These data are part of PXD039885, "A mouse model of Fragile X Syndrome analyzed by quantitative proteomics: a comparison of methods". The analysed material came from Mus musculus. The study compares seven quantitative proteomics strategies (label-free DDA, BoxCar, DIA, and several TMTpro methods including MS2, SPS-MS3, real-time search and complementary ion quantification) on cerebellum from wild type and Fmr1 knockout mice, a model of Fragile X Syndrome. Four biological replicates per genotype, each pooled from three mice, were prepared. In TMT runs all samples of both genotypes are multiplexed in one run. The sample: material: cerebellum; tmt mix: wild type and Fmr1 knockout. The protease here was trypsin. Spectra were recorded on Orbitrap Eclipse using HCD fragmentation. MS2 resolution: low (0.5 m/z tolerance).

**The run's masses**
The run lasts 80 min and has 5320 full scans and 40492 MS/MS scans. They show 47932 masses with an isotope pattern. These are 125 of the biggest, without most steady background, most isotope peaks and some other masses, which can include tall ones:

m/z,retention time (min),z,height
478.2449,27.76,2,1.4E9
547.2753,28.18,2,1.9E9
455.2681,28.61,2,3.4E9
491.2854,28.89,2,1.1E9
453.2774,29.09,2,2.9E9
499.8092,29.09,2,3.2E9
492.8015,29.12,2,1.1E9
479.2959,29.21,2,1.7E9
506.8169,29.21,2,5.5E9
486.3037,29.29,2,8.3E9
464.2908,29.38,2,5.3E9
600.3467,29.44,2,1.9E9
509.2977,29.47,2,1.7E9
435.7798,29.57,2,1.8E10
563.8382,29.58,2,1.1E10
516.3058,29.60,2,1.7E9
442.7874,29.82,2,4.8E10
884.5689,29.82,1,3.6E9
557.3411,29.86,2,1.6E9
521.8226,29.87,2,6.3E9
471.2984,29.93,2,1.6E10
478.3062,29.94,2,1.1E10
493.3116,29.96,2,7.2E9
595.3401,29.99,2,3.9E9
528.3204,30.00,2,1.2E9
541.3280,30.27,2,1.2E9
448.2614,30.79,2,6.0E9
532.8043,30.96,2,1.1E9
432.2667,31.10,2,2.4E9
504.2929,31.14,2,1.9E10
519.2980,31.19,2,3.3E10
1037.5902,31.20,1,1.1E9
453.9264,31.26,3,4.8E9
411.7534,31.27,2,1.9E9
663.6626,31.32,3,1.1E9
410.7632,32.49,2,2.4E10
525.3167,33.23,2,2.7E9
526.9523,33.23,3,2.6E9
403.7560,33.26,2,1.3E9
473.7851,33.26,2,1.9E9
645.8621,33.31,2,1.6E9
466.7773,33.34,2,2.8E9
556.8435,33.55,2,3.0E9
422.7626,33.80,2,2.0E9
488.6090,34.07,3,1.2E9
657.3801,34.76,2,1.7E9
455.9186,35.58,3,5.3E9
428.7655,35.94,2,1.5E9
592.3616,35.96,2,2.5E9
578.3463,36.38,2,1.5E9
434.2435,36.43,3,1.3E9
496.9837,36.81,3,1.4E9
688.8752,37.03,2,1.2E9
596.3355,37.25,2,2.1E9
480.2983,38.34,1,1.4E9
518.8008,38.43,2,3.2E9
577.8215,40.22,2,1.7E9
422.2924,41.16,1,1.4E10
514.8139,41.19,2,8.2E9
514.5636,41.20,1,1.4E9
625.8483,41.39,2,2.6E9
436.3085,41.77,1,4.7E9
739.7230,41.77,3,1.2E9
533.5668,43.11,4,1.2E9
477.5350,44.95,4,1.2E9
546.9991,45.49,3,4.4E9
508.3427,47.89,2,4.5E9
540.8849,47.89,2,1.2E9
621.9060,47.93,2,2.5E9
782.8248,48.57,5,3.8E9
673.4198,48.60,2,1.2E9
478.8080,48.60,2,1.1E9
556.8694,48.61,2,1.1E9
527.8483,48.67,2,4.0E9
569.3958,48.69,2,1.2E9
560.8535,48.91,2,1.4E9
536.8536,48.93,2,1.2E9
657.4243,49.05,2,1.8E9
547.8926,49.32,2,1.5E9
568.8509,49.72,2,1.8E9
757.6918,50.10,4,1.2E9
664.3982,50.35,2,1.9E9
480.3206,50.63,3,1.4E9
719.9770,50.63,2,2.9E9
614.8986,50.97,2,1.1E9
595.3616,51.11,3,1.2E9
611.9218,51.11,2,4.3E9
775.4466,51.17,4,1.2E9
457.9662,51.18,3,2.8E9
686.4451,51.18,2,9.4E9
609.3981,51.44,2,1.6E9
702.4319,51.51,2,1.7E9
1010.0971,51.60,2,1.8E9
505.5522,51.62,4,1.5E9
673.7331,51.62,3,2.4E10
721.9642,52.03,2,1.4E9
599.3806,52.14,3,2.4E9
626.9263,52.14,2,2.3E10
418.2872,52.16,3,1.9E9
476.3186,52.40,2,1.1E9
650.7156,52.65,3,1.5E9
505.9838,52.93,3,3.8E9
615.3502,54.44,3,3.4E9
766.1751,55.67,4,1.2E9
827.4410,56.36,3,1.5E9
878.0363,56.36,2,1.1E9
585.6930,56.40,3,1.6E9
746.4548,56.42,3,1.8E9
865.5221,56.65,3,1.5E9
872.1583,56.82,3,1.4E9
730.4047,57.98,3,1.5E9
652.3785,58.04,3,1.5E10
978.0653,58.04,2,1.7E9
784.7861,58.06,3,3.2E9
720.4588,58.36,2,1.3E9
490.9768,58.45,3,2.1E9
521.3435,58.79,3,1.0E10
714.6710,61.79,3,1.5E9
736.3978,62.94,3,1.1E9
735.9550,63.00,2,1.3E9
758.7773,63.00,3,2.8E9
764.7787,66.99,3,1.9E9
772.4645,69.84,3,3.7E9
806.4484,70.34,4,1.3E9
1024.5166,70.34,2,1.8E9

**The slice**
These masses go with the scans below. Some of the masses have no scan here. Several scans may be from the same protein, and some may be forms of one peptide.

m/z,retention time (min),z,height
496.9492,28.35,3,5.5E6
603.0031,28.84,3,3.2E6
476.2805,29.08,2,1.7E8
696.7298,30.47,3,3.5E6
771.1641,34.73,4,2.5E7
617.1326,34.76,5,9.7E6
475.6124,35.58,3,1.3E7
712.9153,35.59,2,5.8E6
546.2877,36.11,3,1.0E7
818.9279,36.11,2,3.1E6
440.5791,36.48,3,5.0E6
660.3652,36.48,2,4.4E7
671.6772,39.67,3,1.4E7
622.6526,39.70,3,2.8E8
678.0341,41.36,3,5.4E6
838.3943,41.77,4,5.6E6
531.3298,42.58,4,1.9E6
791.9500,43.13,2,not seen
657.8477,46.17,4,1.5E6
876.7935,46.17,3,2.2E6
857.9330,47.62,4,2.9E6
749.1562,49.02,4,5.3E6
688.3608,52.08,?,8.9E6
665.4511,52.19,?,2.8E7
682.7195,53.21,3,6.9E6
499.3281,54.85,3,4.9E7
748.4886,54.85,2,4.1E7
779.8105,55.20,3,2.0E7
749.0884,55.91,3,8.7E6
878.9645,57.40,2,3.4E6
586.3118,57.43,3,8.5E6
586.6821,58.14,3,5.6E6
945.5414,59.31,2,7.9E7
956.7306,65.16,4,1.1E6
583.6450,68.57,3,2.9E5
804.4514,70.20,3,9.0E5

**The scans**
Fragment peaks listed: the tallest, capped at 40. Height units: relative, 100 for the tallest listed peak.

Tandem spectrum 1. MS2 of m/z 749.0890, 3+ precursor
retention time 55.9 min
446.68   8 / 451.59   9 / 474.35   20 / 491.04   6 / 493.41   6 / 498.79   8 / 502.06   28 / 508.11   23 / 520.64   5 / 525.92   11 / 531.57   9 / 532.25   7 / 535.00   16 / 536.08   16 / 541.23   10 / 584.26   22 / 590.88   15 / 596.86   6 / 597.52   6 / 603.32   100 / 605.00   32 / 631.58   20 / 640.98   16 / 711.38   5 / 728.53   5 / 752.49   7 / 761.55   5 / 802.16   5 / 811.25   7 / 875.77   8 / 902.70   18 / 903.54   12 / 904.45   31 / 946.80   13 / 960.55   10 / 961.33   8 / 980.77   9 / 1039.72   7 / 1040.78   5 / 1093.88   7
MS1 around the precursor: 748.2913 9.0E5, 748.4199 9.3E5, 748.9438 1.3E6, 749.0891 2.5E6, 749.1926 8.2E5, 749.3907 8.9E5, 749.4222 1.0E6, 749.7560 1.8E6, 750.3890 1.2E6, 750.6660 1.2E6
Interpretation: (tmtpro)-QLLSYALIHPATTLEDR
Assignment confidence: 0.90
From: Protein Smaug homolog 2 (Samd4b, Q80XS6)
What each peak is: 451.59: y8++ | 532.25: y4 | 605.00: y16+++ | 631.58: a3 | 728.53: b4-H2O | 902.70: y8 | 903.54: y8 isotope | 980.77: b6

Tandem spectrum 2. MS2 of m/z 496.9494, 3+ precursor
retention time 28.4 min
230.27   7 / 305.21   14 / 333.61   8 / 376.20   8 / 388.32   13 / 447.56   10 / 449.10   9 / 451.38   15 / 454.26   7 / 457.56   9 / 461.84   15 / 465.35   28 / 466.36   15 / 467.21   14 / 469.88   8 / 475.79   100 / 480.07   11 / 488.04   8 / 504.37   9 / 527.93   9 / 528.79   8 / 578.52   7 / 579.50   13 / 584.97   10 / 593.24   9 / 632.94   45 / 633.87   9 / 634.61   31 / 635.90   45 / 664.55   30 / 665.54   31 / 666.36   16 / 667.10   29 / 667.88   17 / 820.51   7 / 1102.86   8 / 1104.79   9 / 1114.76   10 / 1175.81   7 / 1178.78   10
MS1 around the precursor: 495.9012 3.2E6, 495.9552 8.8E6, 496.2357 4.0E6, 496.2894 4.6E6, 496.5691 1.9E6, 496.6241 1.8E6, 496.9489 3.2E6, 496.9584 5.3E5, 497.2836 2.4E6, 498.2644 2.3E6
Interpretation: (tmtpro)-C(cam)LSSAQSK(tmtpro)
Assignment confidence: 0.55
From: Metalloendopeptidase OMA1, mitochondrial (Oma1, Q9D8H7), if the peptide is right
What each peak is: 447.56: y6-H2O++ | 451.38: y1 | 465.35: b1 | 578.52: b2 | 665.54: b3

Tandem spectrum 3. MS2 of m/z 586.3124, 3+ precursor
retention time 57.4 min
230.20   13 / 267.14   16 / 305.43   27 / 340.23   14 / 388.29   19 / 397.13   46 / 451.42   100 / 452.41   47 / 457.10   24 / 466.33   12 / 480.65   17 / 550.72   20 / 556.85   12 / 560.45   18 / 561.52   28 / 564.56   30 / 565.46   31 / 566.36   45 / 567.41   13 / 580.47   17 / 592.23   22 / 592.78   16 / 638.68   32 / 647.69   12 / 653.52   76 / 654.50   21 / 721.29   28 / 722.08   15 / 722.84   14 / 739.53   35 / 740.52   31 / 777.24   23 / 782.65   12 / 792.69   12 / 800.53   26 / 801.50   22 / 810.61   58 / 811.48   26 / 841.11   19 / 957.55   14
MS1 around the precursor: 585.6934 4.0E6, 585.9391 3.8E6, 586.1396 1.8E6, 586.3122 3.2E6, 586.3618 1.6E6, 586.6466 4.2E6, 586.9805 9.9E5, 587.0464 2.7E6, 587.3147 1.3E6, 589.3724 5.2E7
Interpretation: (tmtpro)-FWTAM(ox)FSDK(tmtpro)
Assignment confidence: 0.99
From: Phosphatidylinositol 4-kinase alpha (Pi4ka, E9Q3L2)
What each peak is: 397.13: b4-H2O++ | 451.42: y1 | 560.45: y7++ | 566.36: y2 | 567.41: y2 isotope | 580.47: precursor-H2O+++ | 653.52: y3 | 654.50: y3 isotope | 739.53: b3 | 800.53: y4 | 810.61: b4 | 811.48: b4 isotope | 957.55: b5

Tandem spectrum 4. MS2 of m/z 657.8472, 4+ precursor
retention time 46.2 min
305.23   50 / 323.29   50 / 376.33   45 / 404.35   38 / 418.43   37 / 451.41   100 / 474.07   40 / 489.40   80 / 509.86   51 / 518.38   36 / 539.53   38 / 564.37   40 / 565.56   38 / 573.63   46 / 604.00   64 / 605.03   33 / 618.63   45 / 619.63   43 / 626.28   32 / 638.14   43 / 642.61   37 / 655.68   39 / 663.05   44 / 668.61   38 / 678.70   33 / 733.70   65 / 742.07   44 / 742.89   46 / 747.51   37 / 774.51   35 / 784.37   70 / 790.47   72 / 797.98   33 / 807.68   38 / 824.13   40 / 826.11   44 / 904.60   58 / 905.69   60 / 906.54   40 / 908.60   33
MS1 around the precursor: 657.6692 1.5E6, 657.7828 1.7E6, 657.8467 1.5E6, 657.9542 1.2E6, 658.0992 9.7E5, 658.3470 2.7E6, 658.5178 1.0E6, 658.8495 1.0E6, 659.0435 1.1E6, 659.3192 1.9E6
Interpretation: (tmtpro)-AIEDGNLEEM(ox)EEEVRLK(tmtpro)
Assignment confidence: 0.99
From: SWI/SNF-related matrix-associated actin-dependent regulator of chromatin subfamily A member 2 (Smarca2, Q6DIC0)
What each peak is: 376.33: b1 | 451.41: y1 | 489.40: b2 | 564.37: y2 | 742.07: y9++ | 790.47: b5 | 904.60: b6 | 905.69: b13++

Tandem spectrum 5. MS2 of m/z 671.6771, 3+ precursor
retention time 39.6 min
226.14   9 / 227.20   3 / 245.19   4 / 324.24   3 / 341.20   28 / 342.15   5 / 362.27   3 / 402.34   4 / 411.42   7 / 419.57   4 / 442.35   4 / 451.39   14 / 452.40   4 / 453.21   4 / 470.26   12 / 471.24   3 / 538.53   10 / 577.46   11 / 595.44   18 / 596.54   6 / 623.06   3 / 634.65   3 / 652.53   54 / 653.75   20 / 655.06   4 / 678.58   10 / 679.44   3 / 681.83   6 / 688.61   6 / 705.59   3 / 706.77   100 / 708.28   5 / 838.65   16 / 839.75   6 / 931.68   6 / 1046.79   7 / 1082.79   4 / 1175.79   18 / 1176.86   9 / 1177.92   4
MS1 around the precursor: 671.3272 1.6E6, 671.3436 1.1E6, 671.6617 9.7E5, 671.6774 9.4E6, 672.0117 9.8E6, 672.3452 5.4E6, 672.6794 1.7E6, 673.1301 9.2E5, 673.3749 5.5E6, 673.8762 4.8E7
Interpretation: (tmtpro)-GGGTEPQDEWGGSK(tmtpro)
Assignment confidence: 0.99
From: Neurabin-1 (Ppp1r9a, H3BJD6)
What each peak is: 226.14: y1++ | 362.27: b1 | 419.57: b2 | 451.39: y1 | 452.40: y1 isotope | 538.53: y2 | 577.46: b4 | 595.44: y3 | 596.54: y3 isotope | 634.65: y4-H2O | 652.53: y4 | 678.58: a5 | 688.61: b5-H2O | 706.77: b5 | 838.65: y5 | 839.75: y5 isotope | 931.68: b7 | 1046.79: b8 | 1082.79: y7 | 1175.79: b9 | 1176.86: b9 isotope

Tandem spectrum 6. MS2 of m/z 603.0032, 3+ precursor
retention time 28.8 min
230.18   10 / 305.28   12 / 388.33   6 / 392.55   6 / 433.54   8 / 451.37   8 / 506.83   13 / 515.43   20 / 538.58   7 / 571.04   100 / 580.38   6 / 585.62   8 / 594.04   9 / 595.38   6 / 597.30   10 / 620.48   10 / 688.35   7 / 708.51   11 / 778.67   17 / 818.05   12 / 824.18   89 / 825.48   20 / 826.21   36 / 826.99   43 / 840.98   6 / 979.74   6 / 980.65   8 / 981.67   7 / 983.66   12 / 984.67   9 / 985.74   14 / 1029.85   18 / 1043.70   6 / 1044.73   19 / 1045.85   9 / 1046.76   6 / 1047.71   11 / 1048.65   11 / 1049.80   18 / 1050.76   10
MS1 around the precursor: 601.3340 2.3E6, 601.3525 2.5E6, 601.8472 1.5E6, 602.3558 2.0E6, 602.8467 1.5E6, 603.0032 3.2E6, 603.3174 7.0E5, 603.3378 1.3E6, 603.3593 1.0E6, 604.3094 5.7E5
Interpretation: (tmtpro)-SEQEPGGGPGRK(tmtpro)
Assignment confidence: 0.90
From: Bromodomain-containing protein 1 (Brd1, G5E8P1)
What each peak is: 392.55: b1 | 433.54: y1-H2O | 451.37: y1 | 571.04: y9-H2O++ | 597.30: precursor-H2O+++ | 708.51: y11++ | 778.67: b4 | 1029.85: y8

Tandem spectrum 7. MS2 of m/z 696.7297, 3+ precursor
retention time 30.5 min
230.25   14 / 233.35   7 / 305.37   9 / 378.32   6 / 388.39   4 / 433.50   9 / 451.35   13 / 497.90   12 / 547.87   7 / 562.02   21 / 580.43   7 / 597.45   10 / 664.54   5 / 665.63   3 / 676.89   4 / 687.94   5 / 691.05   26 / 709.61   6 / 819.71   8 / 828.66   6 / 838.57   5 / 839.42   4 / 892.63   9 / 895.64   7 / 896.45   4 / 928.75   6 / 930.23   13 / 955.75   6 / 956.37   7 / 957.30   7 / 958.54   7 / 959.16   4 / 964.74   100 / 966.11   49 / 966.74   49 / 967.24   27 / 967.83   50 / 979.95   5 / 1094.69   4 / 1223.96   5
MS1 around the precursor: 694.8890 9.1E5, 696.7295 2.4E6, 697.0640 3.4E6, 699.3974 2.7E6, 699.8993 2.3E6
Interpretation: (tmtpro)-QK(tmtpro)EQAGEEEK(tmtpro)
Assignment confidence: 0.99
From: Sodium channel protein type 2 subunit alpha (Scn2a, B1AWN6)
What each peak is: 451.35: y1 | 497.90: b3++ | 547.87: y7++ | 562.02: b4++ | 580.43: y2 | 597.45: b5++ | 709.61: y3 | 819.71: b9++ or y9-H2O++ | 828.66: y9++ | 838.57: y4 | 895.64: y5 | 896.45: y5 isotope | 966.74: a3 or y6 | 1094.69: y7

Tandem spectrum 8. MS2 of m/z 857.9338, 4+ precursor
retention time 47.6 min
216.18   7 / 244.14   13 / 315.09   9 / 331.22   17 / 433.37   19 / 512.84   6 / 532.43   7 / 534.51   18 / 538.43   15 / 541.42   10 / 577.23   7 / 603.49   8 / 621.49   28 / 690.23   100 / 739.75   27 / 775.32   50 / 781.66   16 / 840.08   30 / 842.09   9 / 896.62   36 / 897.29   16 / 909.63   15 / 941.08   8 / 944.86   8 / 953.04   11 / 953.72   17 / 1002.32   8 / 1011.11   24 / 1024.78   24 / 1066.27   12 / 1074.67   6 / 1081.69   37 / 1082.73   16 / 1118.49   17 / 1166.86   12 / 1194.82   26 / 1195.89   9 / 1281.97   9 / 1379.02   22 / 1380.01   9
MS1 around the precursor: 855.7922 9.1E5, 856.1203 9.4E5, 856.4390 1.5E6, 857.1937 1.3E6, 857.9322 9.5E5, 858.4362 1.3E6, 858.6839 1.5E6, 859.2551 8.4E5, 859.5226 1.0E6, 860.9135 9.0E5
Interpretation: (tmtpro)-QTSC(cam)QDGLSQDLNEAVPETERLDSK(tmtpro)
Assignment confidence: 0.99
From: Neurabin-1 (Ppp1r9a, H3BJD6)
What each peak is: 433.37: b1 | 512.84: b6++ | 534.51: b2 | 538.43: y2 | 541.42: b7++ | 577.23: y7++ | 603.49: b3-H2O | 621.49: b3 | 690.23: y9++ | 739.75: y10++ | 775.32: y11++ | 781.66: b4 | 896.62: y13++ | 909.63: b5 | 941.08: b14++ | 953.04: y14++ | 1024.78: b6 | 1081.69: b7 | 1082.73: b7 isotope | 1118.49: y17++ | 1194.82: b8 | 1195.89: b8 isotope | 1281.97: y8 | 1379.02: y9 | 1380.01: y9 isotope

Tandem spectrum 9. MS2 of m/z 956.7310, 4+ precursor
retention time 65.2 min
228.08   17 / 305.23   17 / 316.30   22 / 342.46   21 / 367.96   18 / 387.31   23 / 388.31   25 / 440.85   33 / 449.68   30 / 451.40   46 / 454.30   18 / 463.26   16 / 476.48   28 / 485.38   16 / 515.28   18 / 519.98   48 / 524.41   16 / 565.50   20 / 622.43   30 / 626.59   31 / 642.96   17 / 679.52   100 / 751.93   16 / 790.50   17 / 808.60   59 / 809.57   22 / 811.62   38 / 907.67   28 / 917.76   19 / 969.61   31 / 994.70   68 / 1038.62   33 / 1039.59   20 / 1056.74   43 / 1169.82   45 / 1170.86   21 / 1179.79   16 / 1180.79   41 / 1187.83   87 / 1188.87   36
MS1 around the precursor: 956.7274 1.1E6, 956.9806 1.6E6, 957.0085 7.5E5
Interpretation: (tmtpro)-ASYGQSASMPAFAGAMSLAGAQGNLWSVEGGNK(tmtpro)
Assignment confidence: 0.90
From: Prenylcysteine oxidase 1-like (Pcyox1l, Q8C7K6)
What each peak is: 342.46: b4++ | 451.40: y1 | 485.38: b7++ | 565.50: y2 | 622.43: y3 | 626.59: b3 | 642.96: b10++ | 679.52: y4 | 790.50: y5-H2O | 808.60: y5 | 809.57: y5 isotope | 811.62: b5 | 907.67: y6 | 969.61: b7 | 994.70: y7 | 1038.62: b8-H2O | 1039.59: b8-H2O isotope | 1056.74: b8 | 1180.79: y8 | 1187.83: b9 | 1188.87: b9 isotope

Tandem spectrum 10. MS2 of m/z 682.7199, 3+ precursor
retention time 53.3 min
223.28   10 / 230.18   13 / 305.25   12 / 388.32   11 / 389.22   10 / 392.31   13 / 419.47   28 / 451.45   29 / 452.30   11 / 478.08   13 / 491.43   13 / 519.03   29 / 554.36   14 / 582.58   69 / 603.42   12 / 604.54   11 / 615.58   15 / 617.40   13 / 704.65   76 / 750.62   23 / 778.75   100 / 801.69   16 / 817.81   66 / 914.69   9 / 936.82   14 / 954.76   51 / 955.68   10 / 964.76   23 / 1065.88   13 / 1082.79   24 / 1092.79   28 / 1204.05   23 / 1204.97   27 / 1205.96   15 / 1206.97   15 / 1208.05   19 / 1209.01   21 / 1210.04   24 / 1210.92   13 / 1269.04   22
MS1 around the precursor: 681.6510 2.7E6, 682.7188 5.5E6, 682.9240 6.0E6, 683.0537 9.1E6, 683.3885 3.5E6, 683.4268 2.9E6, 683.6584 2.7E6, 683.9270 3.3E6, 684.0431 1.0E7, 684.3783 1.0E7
Interpretation: (tmtpro)-NYPVWQHITLTTLR
Assignment confidence: 0.99
From: Leucine--tRNA ligase, cytoplasmic (Lars1, Q8BMJ2)
What each peak is: 419.47: b1 | 478.08: y8++ | 582.58: b2 | 615.58: b7++ | 704.65: y6 | 750.62: a4 | 778.75: b4 | 817.81: y7 | 936.82: b13++ or y8-H2O | 954.76: y8 | 955.68: y8 isotope | 964.76: b5 | 1082.79: y9 | 1092.79: b6 | 1269.04: y10

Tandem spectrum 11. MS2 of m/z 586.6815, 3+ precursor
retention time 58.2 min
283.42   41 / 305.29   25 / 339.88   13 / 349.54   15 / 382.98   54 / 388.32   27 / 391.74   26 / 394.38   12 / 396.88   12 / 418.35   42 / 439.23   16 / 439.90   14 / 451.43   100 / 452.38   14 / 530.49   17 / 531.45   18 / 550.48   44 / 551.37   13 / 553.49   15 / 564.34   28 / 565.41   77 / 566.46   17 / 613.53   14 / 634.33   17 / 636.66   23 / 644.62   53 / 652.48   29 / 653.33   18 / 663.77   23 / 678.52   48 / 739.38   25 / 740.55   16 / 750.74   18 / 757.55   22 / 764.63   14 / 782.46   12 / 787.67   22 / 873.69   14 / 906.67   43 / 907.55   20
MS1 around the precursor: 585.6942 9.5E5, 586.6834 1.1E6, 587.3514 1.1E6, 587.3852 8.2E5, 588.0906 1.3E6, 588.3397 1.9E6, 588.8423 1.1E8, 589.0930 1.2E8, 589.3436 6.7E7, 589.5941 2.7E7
Interpretation: (tmtpro)-LM(ox)LLDLSSNK(tmtpro)
Assignment confidence: 0.99
From: Amphoterin-induced protein 1 (Amigo1, Q80ZD8)
What each peak is: 283.42: y2++ or b2++ | 418.35: b1 | 451.43: y1 | 452.38: y1 isotope | 565.41: y2 or b2 | 652.48: y3 | 678.52: b3 | 739.38: y4 | 906.67: b5 | 907.55: b5 isotope

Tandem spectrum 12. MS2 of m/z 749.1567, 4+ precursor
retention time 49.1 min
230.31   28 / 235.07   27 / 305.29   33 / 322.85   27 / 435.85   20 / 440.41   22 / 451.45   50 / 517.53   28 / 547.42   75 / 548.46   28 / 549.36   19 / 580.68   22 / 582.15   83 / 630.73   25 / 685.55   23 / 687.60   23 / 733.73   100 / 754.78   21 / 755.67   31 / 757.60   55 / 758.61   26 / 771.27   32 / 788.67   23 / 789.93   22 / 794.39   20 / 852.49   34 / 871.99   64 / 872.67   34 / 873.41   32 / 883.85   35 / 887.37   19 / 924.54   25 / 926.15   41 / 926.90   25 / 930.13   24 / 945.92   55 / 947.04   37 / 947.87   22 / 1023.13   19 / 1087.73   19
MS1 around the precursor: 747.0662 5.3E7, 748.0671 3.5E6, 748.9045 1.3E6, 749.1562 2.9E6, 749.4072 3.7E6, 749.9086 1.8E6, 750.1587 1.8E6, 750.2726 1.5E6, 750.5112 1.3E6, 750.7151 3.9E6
Interpretation: no confident match

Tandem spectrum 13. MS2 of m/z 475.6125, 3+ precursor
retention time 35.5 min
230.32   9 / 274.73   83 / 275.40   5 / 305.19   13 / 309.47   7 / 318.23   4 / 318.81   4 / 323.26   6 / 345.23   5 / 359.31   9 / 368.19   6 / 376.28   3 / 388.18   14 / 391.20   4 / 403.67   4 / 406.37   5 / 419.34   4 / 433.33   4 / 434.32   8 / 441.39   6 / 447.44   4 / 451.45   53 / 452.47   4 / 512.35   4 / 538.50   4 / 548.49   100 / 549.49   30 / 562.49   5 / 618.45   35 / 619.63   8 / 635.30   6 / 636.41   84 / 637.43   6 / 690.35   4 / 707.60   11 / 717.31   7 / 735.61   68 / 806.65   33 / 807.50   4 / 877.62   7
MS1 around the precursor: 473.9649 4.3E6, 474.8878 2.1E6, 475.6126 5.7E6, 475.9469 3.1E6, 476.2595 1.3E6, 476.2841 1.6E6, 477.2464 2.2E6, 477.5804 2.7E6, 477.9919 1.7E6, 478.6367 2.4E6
Interpretation: (tmtpro)-EDSVAAPK(tmtpro)
Assignment confidence: 0.99
From: Rho GTPase-activating protein 23 (Arhgap23, Q69ZH9)
What each peak is: 359.31: b4-H2O++ | 406.37: a1 | 434.32: b1 | 451.45: y1 | 452.47: y1 isotope | 548.49: y2 | 618.45: b3-H2O | 636.41: b3 | 637.43: b3 isotope | 707.60: a4 | 735.61: b4 | 806.65: b5 | 807.50: b5 isotope | 877.62: b6

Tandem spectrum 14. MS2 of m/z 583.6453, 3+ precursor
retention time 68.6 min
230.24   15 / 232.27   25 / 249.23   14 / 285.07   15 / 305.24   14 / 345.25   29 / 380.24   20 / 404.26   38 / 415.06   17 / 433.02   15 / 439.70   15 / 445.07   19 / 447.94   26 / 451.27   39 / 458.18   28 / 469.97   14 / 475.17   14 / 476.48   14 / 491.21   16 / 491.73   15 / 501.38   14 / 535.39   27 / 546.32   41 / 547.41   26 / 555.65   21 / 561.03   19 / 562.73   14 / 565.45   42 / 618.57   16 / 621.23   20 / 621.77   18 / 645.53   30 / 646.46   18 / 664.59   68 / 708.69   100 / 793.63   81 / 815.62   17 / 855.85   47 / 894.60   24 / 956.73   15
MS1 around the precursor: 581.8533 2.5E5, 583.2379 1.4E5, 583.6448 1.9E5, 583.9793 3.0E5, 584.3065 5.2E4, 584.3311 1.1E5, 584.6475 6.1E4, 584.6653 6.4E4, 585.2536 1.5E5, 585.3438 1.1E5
Interpretation: (tmtpro)-VMEETFSYLLGR
Assignment confidence: 0.99
From: Arginase-1 (Arg1, Q61176)
What each peak is: 232.27: y2 | 345.25: y3 | 404.26: b1 | 535.39: b2 | 664.59: b3 | 708.69: y6 | 793.63: b4 | 855.85: y7 | 894.60: b5 | 956.73: y8

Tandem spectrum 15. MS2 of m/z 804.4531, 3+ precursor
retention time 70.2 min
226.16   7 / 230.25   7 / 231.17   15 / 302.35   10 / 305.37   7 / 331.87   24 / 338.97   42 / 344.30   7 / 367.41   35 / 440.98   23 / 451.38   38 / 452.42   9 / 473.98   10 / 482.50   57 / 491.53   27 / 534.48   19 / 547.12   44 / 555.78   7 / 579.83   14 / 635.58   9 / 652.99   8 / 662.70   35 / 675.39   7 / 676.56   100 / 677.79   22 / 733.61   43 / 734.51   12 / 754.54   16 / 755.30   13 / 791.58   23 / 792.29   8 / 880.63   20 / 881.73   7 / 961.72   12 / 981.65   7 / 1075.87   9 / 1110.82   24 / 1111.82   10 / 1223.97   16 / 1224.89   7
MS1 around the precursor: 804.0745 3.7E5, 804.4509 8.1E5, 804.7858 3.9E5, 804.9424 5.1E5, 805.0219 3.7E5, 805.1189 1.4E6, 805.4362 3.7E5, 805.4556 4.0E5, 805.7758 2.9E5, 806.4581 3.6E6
Interpretation: (tmtpro)-SAAQAFTELLNGLDPQK(tmtpro)
Assignment confidence: 0.99
From: E3 ubiquitin-protein ligase TTC3 (Ttc3, O88196)
What each peak is: 331.87: b4++ | 338.97: y3++ | 367.41: b5++ | 440.98: b6++ | 451.38: y1 | 452.42: y1 isotope | 491.53: b7++ | 534.48: b3 | 547.12: b8-H2O++ | 555.78: b8++ | 662.70: b4 | 676.56: y3 | 733.61: b5 | 734.51: b5 isotope | 754.54: b12++ | 791.58: y4 | 880.63: b6 | 881.73: b6 isotope | 961.72: y6 | 981.65: b7 | 1075.87: y7 | 1110.82: b8 | 1111.82: b8 isotope

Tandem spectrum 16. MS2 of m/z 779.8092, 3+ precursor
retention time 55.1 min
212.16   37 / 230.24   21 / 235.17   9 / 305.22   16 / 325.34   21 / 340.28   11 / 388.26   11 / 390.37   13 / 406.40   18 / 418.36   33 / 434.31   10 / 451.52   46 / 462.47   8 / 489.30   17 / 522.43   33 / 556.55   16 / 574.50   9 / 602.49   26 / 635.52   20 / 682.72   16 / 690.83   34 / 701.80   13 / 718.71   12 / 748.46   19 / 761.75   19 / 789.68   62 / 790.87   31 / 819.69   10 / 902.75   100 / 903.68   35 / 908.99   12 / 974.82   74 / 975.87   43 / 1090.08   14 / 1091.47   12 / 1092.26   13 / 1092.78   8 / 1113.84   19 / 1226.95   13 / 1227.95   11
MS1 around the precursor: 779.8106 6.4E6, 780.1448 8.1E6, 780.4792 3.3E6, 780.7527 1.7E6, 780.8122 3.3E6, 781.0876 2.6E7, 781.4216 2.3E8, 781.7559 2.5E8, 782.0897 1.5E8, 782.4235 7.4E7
Interpretation: (tmtpro)-IASGGVLPNIHPELLAK(tmtpro)
Assignment confidence: 0.99
From: Core histone macro-H2A.1 (Macroh2a1, Q9QZQ8)
What each peak is: 390.37: a1 | 418.36: b1 | 451.52: y1 | 489.30: b2 | 522.43: y2 | 556.55: y7++ | 635.52: y3 | 682.72: b11++ | 690.83: b5 | 718.71: y10++ | 748.46: y4 | 761.75: a6 | 789.68: b6 | 790.87: b6 isotope | 902.75: b7 | 903.68: b7 isotope | 908.99: b15++ | 974.82: y6 | 975.87: y6 isotope | 1113.84: b9 | 1226.95: b10 | 1227.95: b10 isotope

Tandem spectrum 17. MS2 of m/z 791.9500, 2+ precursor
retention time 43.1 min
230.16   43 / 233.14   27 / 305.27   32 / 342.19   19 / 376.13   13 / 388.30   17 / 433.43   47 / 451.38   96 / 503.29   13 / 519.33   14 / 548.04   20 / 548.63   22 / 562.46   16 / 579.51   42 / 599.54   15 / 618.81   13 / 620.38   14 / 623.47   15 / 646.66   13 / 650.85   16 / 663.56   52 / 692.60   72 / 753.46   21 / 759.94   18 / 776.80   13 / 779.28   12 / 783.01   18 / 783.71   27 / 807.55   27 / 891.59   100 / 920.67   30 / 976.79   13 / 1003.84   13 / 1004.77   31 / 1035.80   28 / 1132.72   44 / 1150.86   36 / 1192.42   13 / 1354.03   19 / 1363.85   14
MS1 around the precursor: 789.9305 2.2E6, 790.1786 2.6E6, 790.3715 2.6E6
Interpretation: (tmtpro)-QDDLDLQK(tmtpro)
Assignment confidence: 0.99
From: Telomeric repeat-binding factor 2-interacting protein 1 (Terf2ip, Q91VL8)
What each peak is: 433.43: b1 | 451.38: y1 | 548.63: b2 | 562.46: y2-NH3 | 579.51: y2 | 663.56: b3 | 692.60: y3 | 783.01: precursor-H2O++ | 807.55: y4 | 891.59: b5 | 920.67: y5 | 1004.77: b6 | 1035.80: y6 | 1132.72: b7 | 1150.86: y7

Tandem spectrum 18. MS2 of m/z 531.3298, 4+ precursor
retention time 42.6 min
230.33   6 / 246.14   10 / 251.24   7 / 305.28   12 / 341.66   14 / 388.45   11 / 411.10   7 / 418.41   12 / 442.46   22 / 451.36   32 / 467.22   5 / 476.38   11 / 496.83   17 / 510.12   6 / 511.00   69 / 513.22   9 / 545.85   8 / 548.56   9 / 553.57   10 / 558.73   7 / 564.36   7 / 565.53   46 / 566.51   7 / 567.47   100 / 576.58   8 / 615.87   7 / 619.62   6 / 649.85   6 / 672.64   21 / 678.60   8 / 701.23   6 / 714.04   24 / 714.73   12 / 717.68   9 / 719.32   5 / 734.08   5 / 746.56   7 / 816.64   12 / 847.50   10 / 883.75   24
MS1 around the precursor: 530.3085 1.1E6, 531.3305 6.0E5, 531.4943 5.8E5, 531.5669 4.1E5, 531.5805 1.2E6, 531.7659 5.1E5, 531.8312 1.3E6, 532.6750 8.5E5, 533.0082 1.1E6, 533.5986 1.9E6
Interpretation: (tmtpro)-LQTVHHIPLTINK(tmtpro)
Assignment confidence: 0.99
From: Breakpoint cluster region protein (Bcr, Q6PAJ1)
What each peak is: 418.41: b1 | 442.46: b5++ | 451.36: y1 | 511.00: b6++ | 548.56: y2-NH3 | 565.53: y2 | 566.51: y2 isotope | 567.47: b7++ | 615.87: b8++ | 619.62: a3 | 672.64: b9++ | 678.60: y3 | 714.04: b10-H2O++ | 746.56: b4 | 883.75: b5

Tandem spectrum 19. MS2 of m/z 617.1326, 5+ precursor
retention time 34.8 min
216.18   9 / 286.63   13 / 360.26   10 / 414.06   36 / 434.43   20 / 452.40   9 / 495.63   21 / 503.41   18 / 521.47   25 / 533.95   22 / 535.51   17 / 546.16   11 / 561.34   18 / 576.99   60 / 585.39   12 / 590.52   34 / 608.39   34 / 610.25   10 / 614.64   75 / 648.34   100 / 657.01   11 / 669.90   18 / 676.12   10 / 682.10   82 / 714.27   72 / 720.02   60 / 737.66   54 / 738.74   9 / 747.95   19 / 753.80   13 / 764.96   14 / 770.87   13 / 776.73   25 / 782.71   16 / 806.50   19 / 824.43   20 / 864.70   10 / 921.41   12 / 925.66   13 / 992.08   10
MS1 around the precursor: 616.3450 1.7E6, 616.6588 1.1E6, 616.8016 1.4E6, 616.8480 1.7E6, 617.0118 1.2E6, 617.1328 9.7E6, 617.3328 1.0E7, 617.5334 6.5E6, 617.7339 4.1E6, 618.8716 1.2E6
Interpretation: (tmtpro)-ESSESTNTTIEDEDTK(tmtpro)VRK(tmtpro)
Assignment confidence: 0.99
From: Isoform Alpha KAP of Calcium/calmodulin-dependent protein kinase type II subunit alpha (Camk2a, P11798-2) (or a close relative)
What each peak is: 434.43: b1 | 503.41: b2-H2O | 521.47: b2 | 576.99: y9+++ | 590.52: b3-H2O or y2-NH3 | 608.39: b3 | 614.64: y10+++ | 648.34: y11+++ | 682.10: y12+++ | 720.02: y13+++ | 737.66: b4 | 738.74: b4 isotope | 753.80: y14+++ | 782.71: y15+++ | 806.50: b5-H2O | 824.43: b5 | 864.70: b13++ or y9++ | 921.41: y10++ | 925.66: b6

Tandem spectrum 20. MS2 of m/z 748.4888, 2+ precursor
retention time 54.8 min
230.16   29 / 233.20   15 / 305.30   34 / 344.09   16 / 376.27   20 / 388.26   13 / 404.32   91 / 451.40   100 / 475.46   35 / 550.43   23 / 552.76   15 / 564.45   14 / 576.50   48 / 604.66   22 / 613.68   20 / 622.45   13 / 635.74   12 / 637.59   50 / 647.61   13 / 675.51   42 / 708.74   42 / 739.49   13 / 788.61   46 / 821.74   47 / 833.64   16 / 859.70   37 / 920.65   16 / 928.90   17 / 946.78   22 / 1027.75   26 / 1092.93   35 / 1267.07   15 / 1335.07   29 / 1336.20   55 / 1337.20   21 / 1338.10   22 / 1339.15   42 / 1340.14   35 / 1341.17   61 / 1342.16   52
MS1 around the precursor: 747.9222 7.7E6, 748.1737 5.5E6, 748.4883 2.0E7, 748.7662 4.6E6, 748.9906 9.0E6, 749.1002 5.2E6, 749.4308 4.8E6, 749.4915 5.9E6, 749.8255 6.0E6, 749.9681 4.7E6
Interpretation: (tmtpro)-VATVLASVK(tmtpro)
Assignment confidence: 0.99
From: Caskin-1 (Caskin1, Q6P9K8)
What each peak is: 376.27: a1 | 404.32: b1 | 451.40: y1 | 475.46: b2 | 550.43: y2 | 576.50: b3 | 637.59: y3 | 647.61: a4 | 675.51: b4 | 708.74: y4 | 739.49: precursor-H2O++ | 788.61: b5 | 821.74: y5 | 859.70: b6 | 920.65: y6 | 928.90: b7-H2O | 946.78: b7 | 1027.75: b8-H2O | 1092.93: y8

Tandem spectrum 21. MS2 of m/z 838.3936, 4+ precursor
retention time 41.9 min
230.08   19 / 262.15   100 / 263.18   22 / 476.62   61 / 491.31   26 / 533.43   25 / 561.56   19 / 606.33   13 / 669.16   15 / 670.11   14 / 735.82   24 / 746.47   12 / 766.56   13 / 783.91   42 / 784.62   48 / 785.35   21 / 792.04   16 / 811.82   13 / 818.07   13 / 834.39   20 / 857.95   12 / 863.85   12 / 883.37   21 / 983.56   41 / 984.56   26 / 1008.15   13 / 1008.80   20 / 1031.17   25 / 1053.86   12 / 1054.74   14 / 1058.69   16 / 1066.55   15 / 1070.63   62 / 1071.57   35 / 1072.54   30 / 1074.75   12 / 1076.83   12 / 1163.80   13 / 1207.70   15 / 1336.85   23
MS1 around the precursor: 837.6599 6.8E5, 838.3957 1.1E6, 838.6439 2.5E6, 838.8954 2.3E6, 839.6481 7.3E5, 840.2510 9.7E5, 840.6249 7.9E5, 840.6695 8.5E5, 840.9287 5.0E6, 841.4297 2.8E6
Interpretation: (tmtpro)-VK(tmtpro)DIGSENDFADDEHSTFEDNDSR
Assignment confidence: 0.99
From: Sodium channel protein type 2 subunit alpha (Scn2a, B1AWN6)
What each peak is: 262.15: y2 | 476.62: b3++ | 491.31: y4 | 561.56: b5++ | 606.33: y5 | 669.16: y11++ | 783.91: y13++ | 857.95: b10++ | 983.56: y8 | 984.56: y8 isotope | 1070.63: y9 | 1071.57: y9 isotope | 1207.70: y10 | 1336.85: y11

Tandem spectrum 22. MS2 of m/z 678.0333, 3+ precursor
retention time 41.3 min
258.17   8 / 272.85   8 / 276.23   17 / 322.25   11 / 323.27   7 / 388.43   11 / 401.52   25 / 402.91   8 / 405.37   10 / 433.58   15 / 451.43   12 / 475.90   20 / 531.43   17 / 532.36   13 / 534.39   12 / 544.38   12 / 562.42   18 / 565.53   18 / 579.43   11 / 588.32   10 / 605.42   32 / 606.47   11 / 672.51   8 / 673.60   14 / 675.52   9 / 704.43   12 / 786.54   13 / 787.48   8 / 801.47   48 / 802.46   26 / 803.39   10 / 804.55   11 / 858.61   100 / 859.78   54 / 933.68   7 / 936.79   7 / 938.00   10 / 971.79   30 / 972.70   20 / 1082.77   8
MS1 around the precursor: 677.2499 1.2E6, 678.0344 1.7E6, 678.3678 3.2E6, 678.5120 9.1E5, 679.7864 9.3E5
Interpretation: K(tmtpro)ELEEQLGPVAEETR
Assignment confidence: 0.65
Could also be: (tmtpro)-KELEEQLGPVAEETR - 0.30
From: Apolipoprotein E (Apoe, P08226)
What each peak is (top candidate): 258.17: y2-H2O | 276.23: y2 | 401.52: y7++ | 402.91: b4++ | 405.37: y3 or a1 | 531.43: b6++ | 534.39: y4 or a2 | 544.38: b2-H2O | 562.42: b2 | 588.32: y5-NH3 or b7++ | 605.42: y5 | 606.47: y5 isotope | 675.52: b3 | 704.43: y6 | 786.54: b4-H2O | 801.47: y7 | 802.46: y7 isotope | 804.55: b4 | 858.61: y8 | 859.78: y8 isotope | 933.68: b5

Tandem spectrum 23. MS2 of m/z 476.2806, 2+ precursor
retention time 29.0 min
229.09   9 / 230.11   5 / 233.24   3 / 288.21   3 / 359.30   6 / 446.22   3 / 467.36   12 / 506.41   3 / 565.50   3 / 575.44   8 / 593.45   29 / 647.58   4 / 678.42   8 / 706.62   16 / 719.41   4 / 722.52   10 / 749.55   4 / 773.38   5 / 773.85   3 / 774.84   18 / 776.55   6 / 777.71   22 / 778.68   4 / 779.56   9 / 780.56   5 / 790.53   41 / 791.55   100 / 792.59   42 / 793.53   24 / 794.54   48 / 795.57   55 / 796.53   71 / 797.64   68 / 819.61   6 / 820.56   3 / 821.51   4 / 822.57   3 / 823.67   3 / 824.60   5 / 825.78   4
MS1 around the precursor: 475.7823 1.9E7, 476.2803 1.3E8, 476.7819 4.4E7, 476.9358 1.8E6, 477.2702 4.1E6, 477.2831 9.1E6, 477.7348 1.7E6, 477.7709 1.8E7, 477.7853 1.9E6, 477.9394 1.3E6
Interpretation: (tmtpro)-GGSSLAR
Assignment confidence: 0.90
From: H1.10 linker histone (H1f10, A0A991ENW0)
What each peak is: 359.30: y3 | 467.36: precursor-H2O++ | 506.41: b3 | 565.50: a4 | 575.44: b4-H2O | 593.45: b4 | 706.62: b5 | 749.55: a6 | 777.71: b6 | 778.68: b6 isotope

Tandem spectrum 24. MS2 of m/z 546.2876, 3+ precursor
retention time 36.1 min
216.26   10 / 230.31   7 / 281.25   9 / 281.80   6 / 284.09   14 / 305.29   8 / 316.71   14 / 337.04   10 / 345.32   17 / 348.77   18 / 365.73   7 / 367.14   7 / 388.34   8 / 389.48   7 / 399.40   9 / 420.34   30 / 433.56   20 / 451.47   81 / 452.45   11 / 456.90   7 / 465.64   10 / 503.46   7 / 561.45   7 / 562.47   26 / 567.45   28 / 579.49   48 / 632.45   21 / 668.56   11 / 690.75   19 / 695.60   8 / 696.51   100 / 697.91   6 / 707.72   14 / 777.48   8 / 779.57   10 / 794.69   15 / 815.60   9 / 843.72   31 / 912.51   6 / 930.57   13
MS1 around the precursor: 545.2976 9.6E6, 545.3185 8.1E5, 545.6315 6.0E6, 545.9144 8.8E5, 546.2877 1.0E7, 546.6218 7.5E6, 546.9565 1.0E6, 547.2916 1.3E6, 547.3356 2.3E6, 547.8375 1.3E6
Interpretation: (tmtpro)-DM(ox)EFSQQK(tmtpro)
Assignment confidence: 0.99
From: SURP and G-patch domain-containing protein 2 (Sugp2, Q8CH09)
What each peak is: 348.77: b3++ | 420.34: b1 | 433.56: y1-H2O | 451.47: y1 | 452.45: y1 isotope | 456.90: b5-H2O++ | 561.45: y2-H2O | 562.47: y2-NH3 | 567.45: b2 | 579.49: y2 | 668.56: a3 | 696.51: b3 | 707.72: y3 | 794.69: y4 | 843.72: b4 | 912.51: b5-H2O | 930.57: b5

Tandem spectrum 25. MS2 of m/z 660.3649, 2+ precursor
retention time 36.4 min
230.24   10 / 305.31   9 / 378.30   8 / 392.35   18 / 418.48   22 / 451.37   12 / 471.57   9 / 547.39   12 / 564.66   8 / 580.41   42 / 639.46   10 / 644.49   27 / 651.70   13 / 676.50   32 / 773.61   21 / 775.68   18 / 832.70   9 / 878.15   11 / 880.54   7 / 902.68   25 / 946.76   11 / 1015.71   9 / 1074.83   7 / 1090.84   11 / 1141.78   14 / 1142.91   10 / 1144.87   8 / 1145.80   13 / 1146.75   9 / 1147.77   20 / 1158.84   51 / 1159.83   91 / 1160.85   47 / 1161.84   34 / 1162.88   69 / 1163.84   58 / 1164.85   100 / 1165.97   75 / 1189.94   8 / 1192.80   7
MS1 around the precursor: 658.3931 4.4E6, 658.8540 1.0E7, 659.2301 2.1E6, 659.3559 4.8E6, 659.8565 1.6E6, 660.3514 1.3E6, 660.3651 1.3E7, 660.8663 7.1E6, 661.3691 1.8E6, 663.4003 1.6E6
Interpretation: (tmtpro)-LEEVGNQAR
Assignment confidence: 0.99
From: Apolipoprotein E (Apoe, P08226)
What each peak is: 378.30: y7-H2O++ | 418.48: b1 | 547.39: b2 | 644.49: y6 | 651.70: precursor-H2O++ | 676.50: b3 | 773.61: y7 | 775.68: b4 | 832.70: b5 | 902.68: y8 | 946.76: b6 | 1074.83: b7 | 1145.80: b8 | 1146.75: b8 isotope

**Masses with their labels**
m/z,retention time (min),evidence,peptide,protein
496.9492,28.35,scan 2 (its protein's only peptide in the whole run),(tmtpro)-C(cam)LSSAQSK(tmtpro) (uncertain),"Oma1, if the peptide is right (rests on one peptide)"
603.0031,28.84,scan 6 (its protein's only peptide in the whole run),(tmtpro)-SEQEPGGGPGRK(tmtpro),Brd1 (rests on one peptide)
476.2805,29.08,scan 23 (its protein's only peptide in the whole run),(tmtpro)-GGSSLAR,H1f10 (rests on one peptide)
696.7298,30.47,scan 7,(tmtpro)-QK(tmtpro)EQAGEEEK(tmtpro),Scn2a
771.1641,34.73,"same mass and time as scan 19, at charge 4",(tmtpro)-ESSESTNTTIEDEDTK(tmtpro)VRK(tmtpro),Camk2a (or a close relative)
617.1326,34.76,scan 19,(tmtpro)-ESSESTNTTIEDEDTK(tmtpro)VRK(tmtpro),Camk2a (or a close relative)
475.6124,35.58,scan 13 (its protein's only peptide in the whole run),(tmtpro)-EDSVAAPK(tmtpro),Arhgap23 (rests on one peptide)
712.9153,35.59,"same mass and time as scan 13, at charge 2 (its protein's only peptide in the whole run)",(tmtpro)-EDSVAAPK(tmtpro),Arhgap23 (rests on one peptide)
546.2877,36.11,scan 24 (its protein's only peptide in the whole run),(tmtpro)-DM(ox)EFSQQK(tmtpro),Sugp2 (rests on one peptide)
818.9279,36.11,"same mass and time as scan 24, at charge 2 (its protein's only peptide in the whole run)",(tmtpro)-DM(ox)EFSQQK(tmtpro),Sugp2 (rests on one peptide)
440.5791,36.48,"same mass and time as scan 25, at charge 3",(tmtpro)-LEEVGNQAR,Apoe
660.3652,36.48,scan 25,(tmtpro)-LEEVGNQAR,Apoe
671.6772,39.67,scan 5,(tmtpro)-GGGTEPQDEWGGSK(tmtpro),Ppp1r9a
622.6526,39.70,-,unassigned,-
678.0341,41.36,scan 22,K(tmtpro)ELEEQLGPVAEETR (site uncertain),Apoe
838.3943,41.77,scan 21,(tmtpro)-VK(tmtpro)DIGSENDFADDEHSTFEDNDSR,Scn2a
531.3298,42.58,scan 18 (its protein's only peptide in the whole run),(tmtpro)-LQTVHHIPLTINK(tmtpro),Bcr (rests on one peptide)
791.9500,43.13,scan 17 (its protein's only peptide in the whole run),(tmtpro)-QDDLDLQK(tmtpro),Terf2ip (rests on one peptide)
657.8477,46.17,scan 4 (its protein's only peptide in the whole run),(tmtpro)-AIEDGNLEEM(ox)EEEVRLK(tmtpro),Smarca2 (rests on one peptide)
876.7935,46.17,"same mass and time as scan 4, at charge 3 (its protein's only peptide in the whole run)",(tmtpro)-AIEDGNLEEM(ox)EEEVRLK(tmtpro),Smarca2 (rests on one peptide)
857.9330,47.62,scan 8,(tmtpro)-QTSC(cam)QDGLSQDLNEAVPETERLDSK(tmtpro),Ppp1r9a
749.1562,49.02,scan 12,unassigned,-
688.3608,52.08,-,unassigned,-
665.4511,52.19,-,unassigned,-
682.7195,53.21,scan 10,(tmtpro)-NYPVWQHITLTTLR,Lars1
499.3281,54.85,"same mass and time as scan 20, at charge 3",(tmtpro)-VATVLASVK(tmtpro),Caskin1
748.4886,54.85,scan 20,(tmtpro)-VATVLASVK(tmtpro),Caskin1
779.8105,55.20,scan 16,(tmtpro)-IASGGVLPNIHPELLAK(tmtpro),Macroh2a1
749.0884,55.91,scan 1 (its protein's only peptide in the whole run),(tmtpro)-QLLSYALIHPATTLEDR,Samd4b (rests on one peptide)
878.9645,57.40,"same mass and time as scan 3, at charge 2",(tmtpro)-FWTAM(ox)FSDK(tmtpro),Pi4ka
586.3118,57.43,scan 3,(tmtpro)-FWTAM(ox)FSDK(tmtpro),Pi4ka
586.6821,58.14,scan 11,(tmtpro)-LM(ox)LLDLSSNK(tmtpro),Amigo1
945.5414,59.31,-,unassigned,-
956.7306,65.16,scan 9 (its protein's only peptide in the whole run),(tmtpro)-ASYGQSASMPAFAGAMSLAGAQGNLWSVEGGNK(tmtpro),Pcyox1l (rests on one peptide)
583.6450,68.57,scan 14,(tmtpro)-VMEETFSYLLGR,Arg1
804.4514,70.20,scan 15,(tmtpro)-SAAQAFTELLNGLDPQK(tmtpro),Ttc3

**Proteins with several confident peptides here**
- Scans 5 and 8: 2 peptides of Neurabin-1 (Ppp1r9a, H3BJD6). These scans cover residues 166-179 and 858-882 of its 1292 residues.
- Scans 7 and 21: 2 peptides of Sodium channel protein type 2 subunit alpha (Scn2a, B1AWN6). These scans cover residues 510-519 and 584-607 of its 2006 residues.
- Scans 22 and 25: 2 peptides of Apolipoprotein E (Apoe, P08226). These scans cover residues 86-100 and 228-236 of its 311 residues.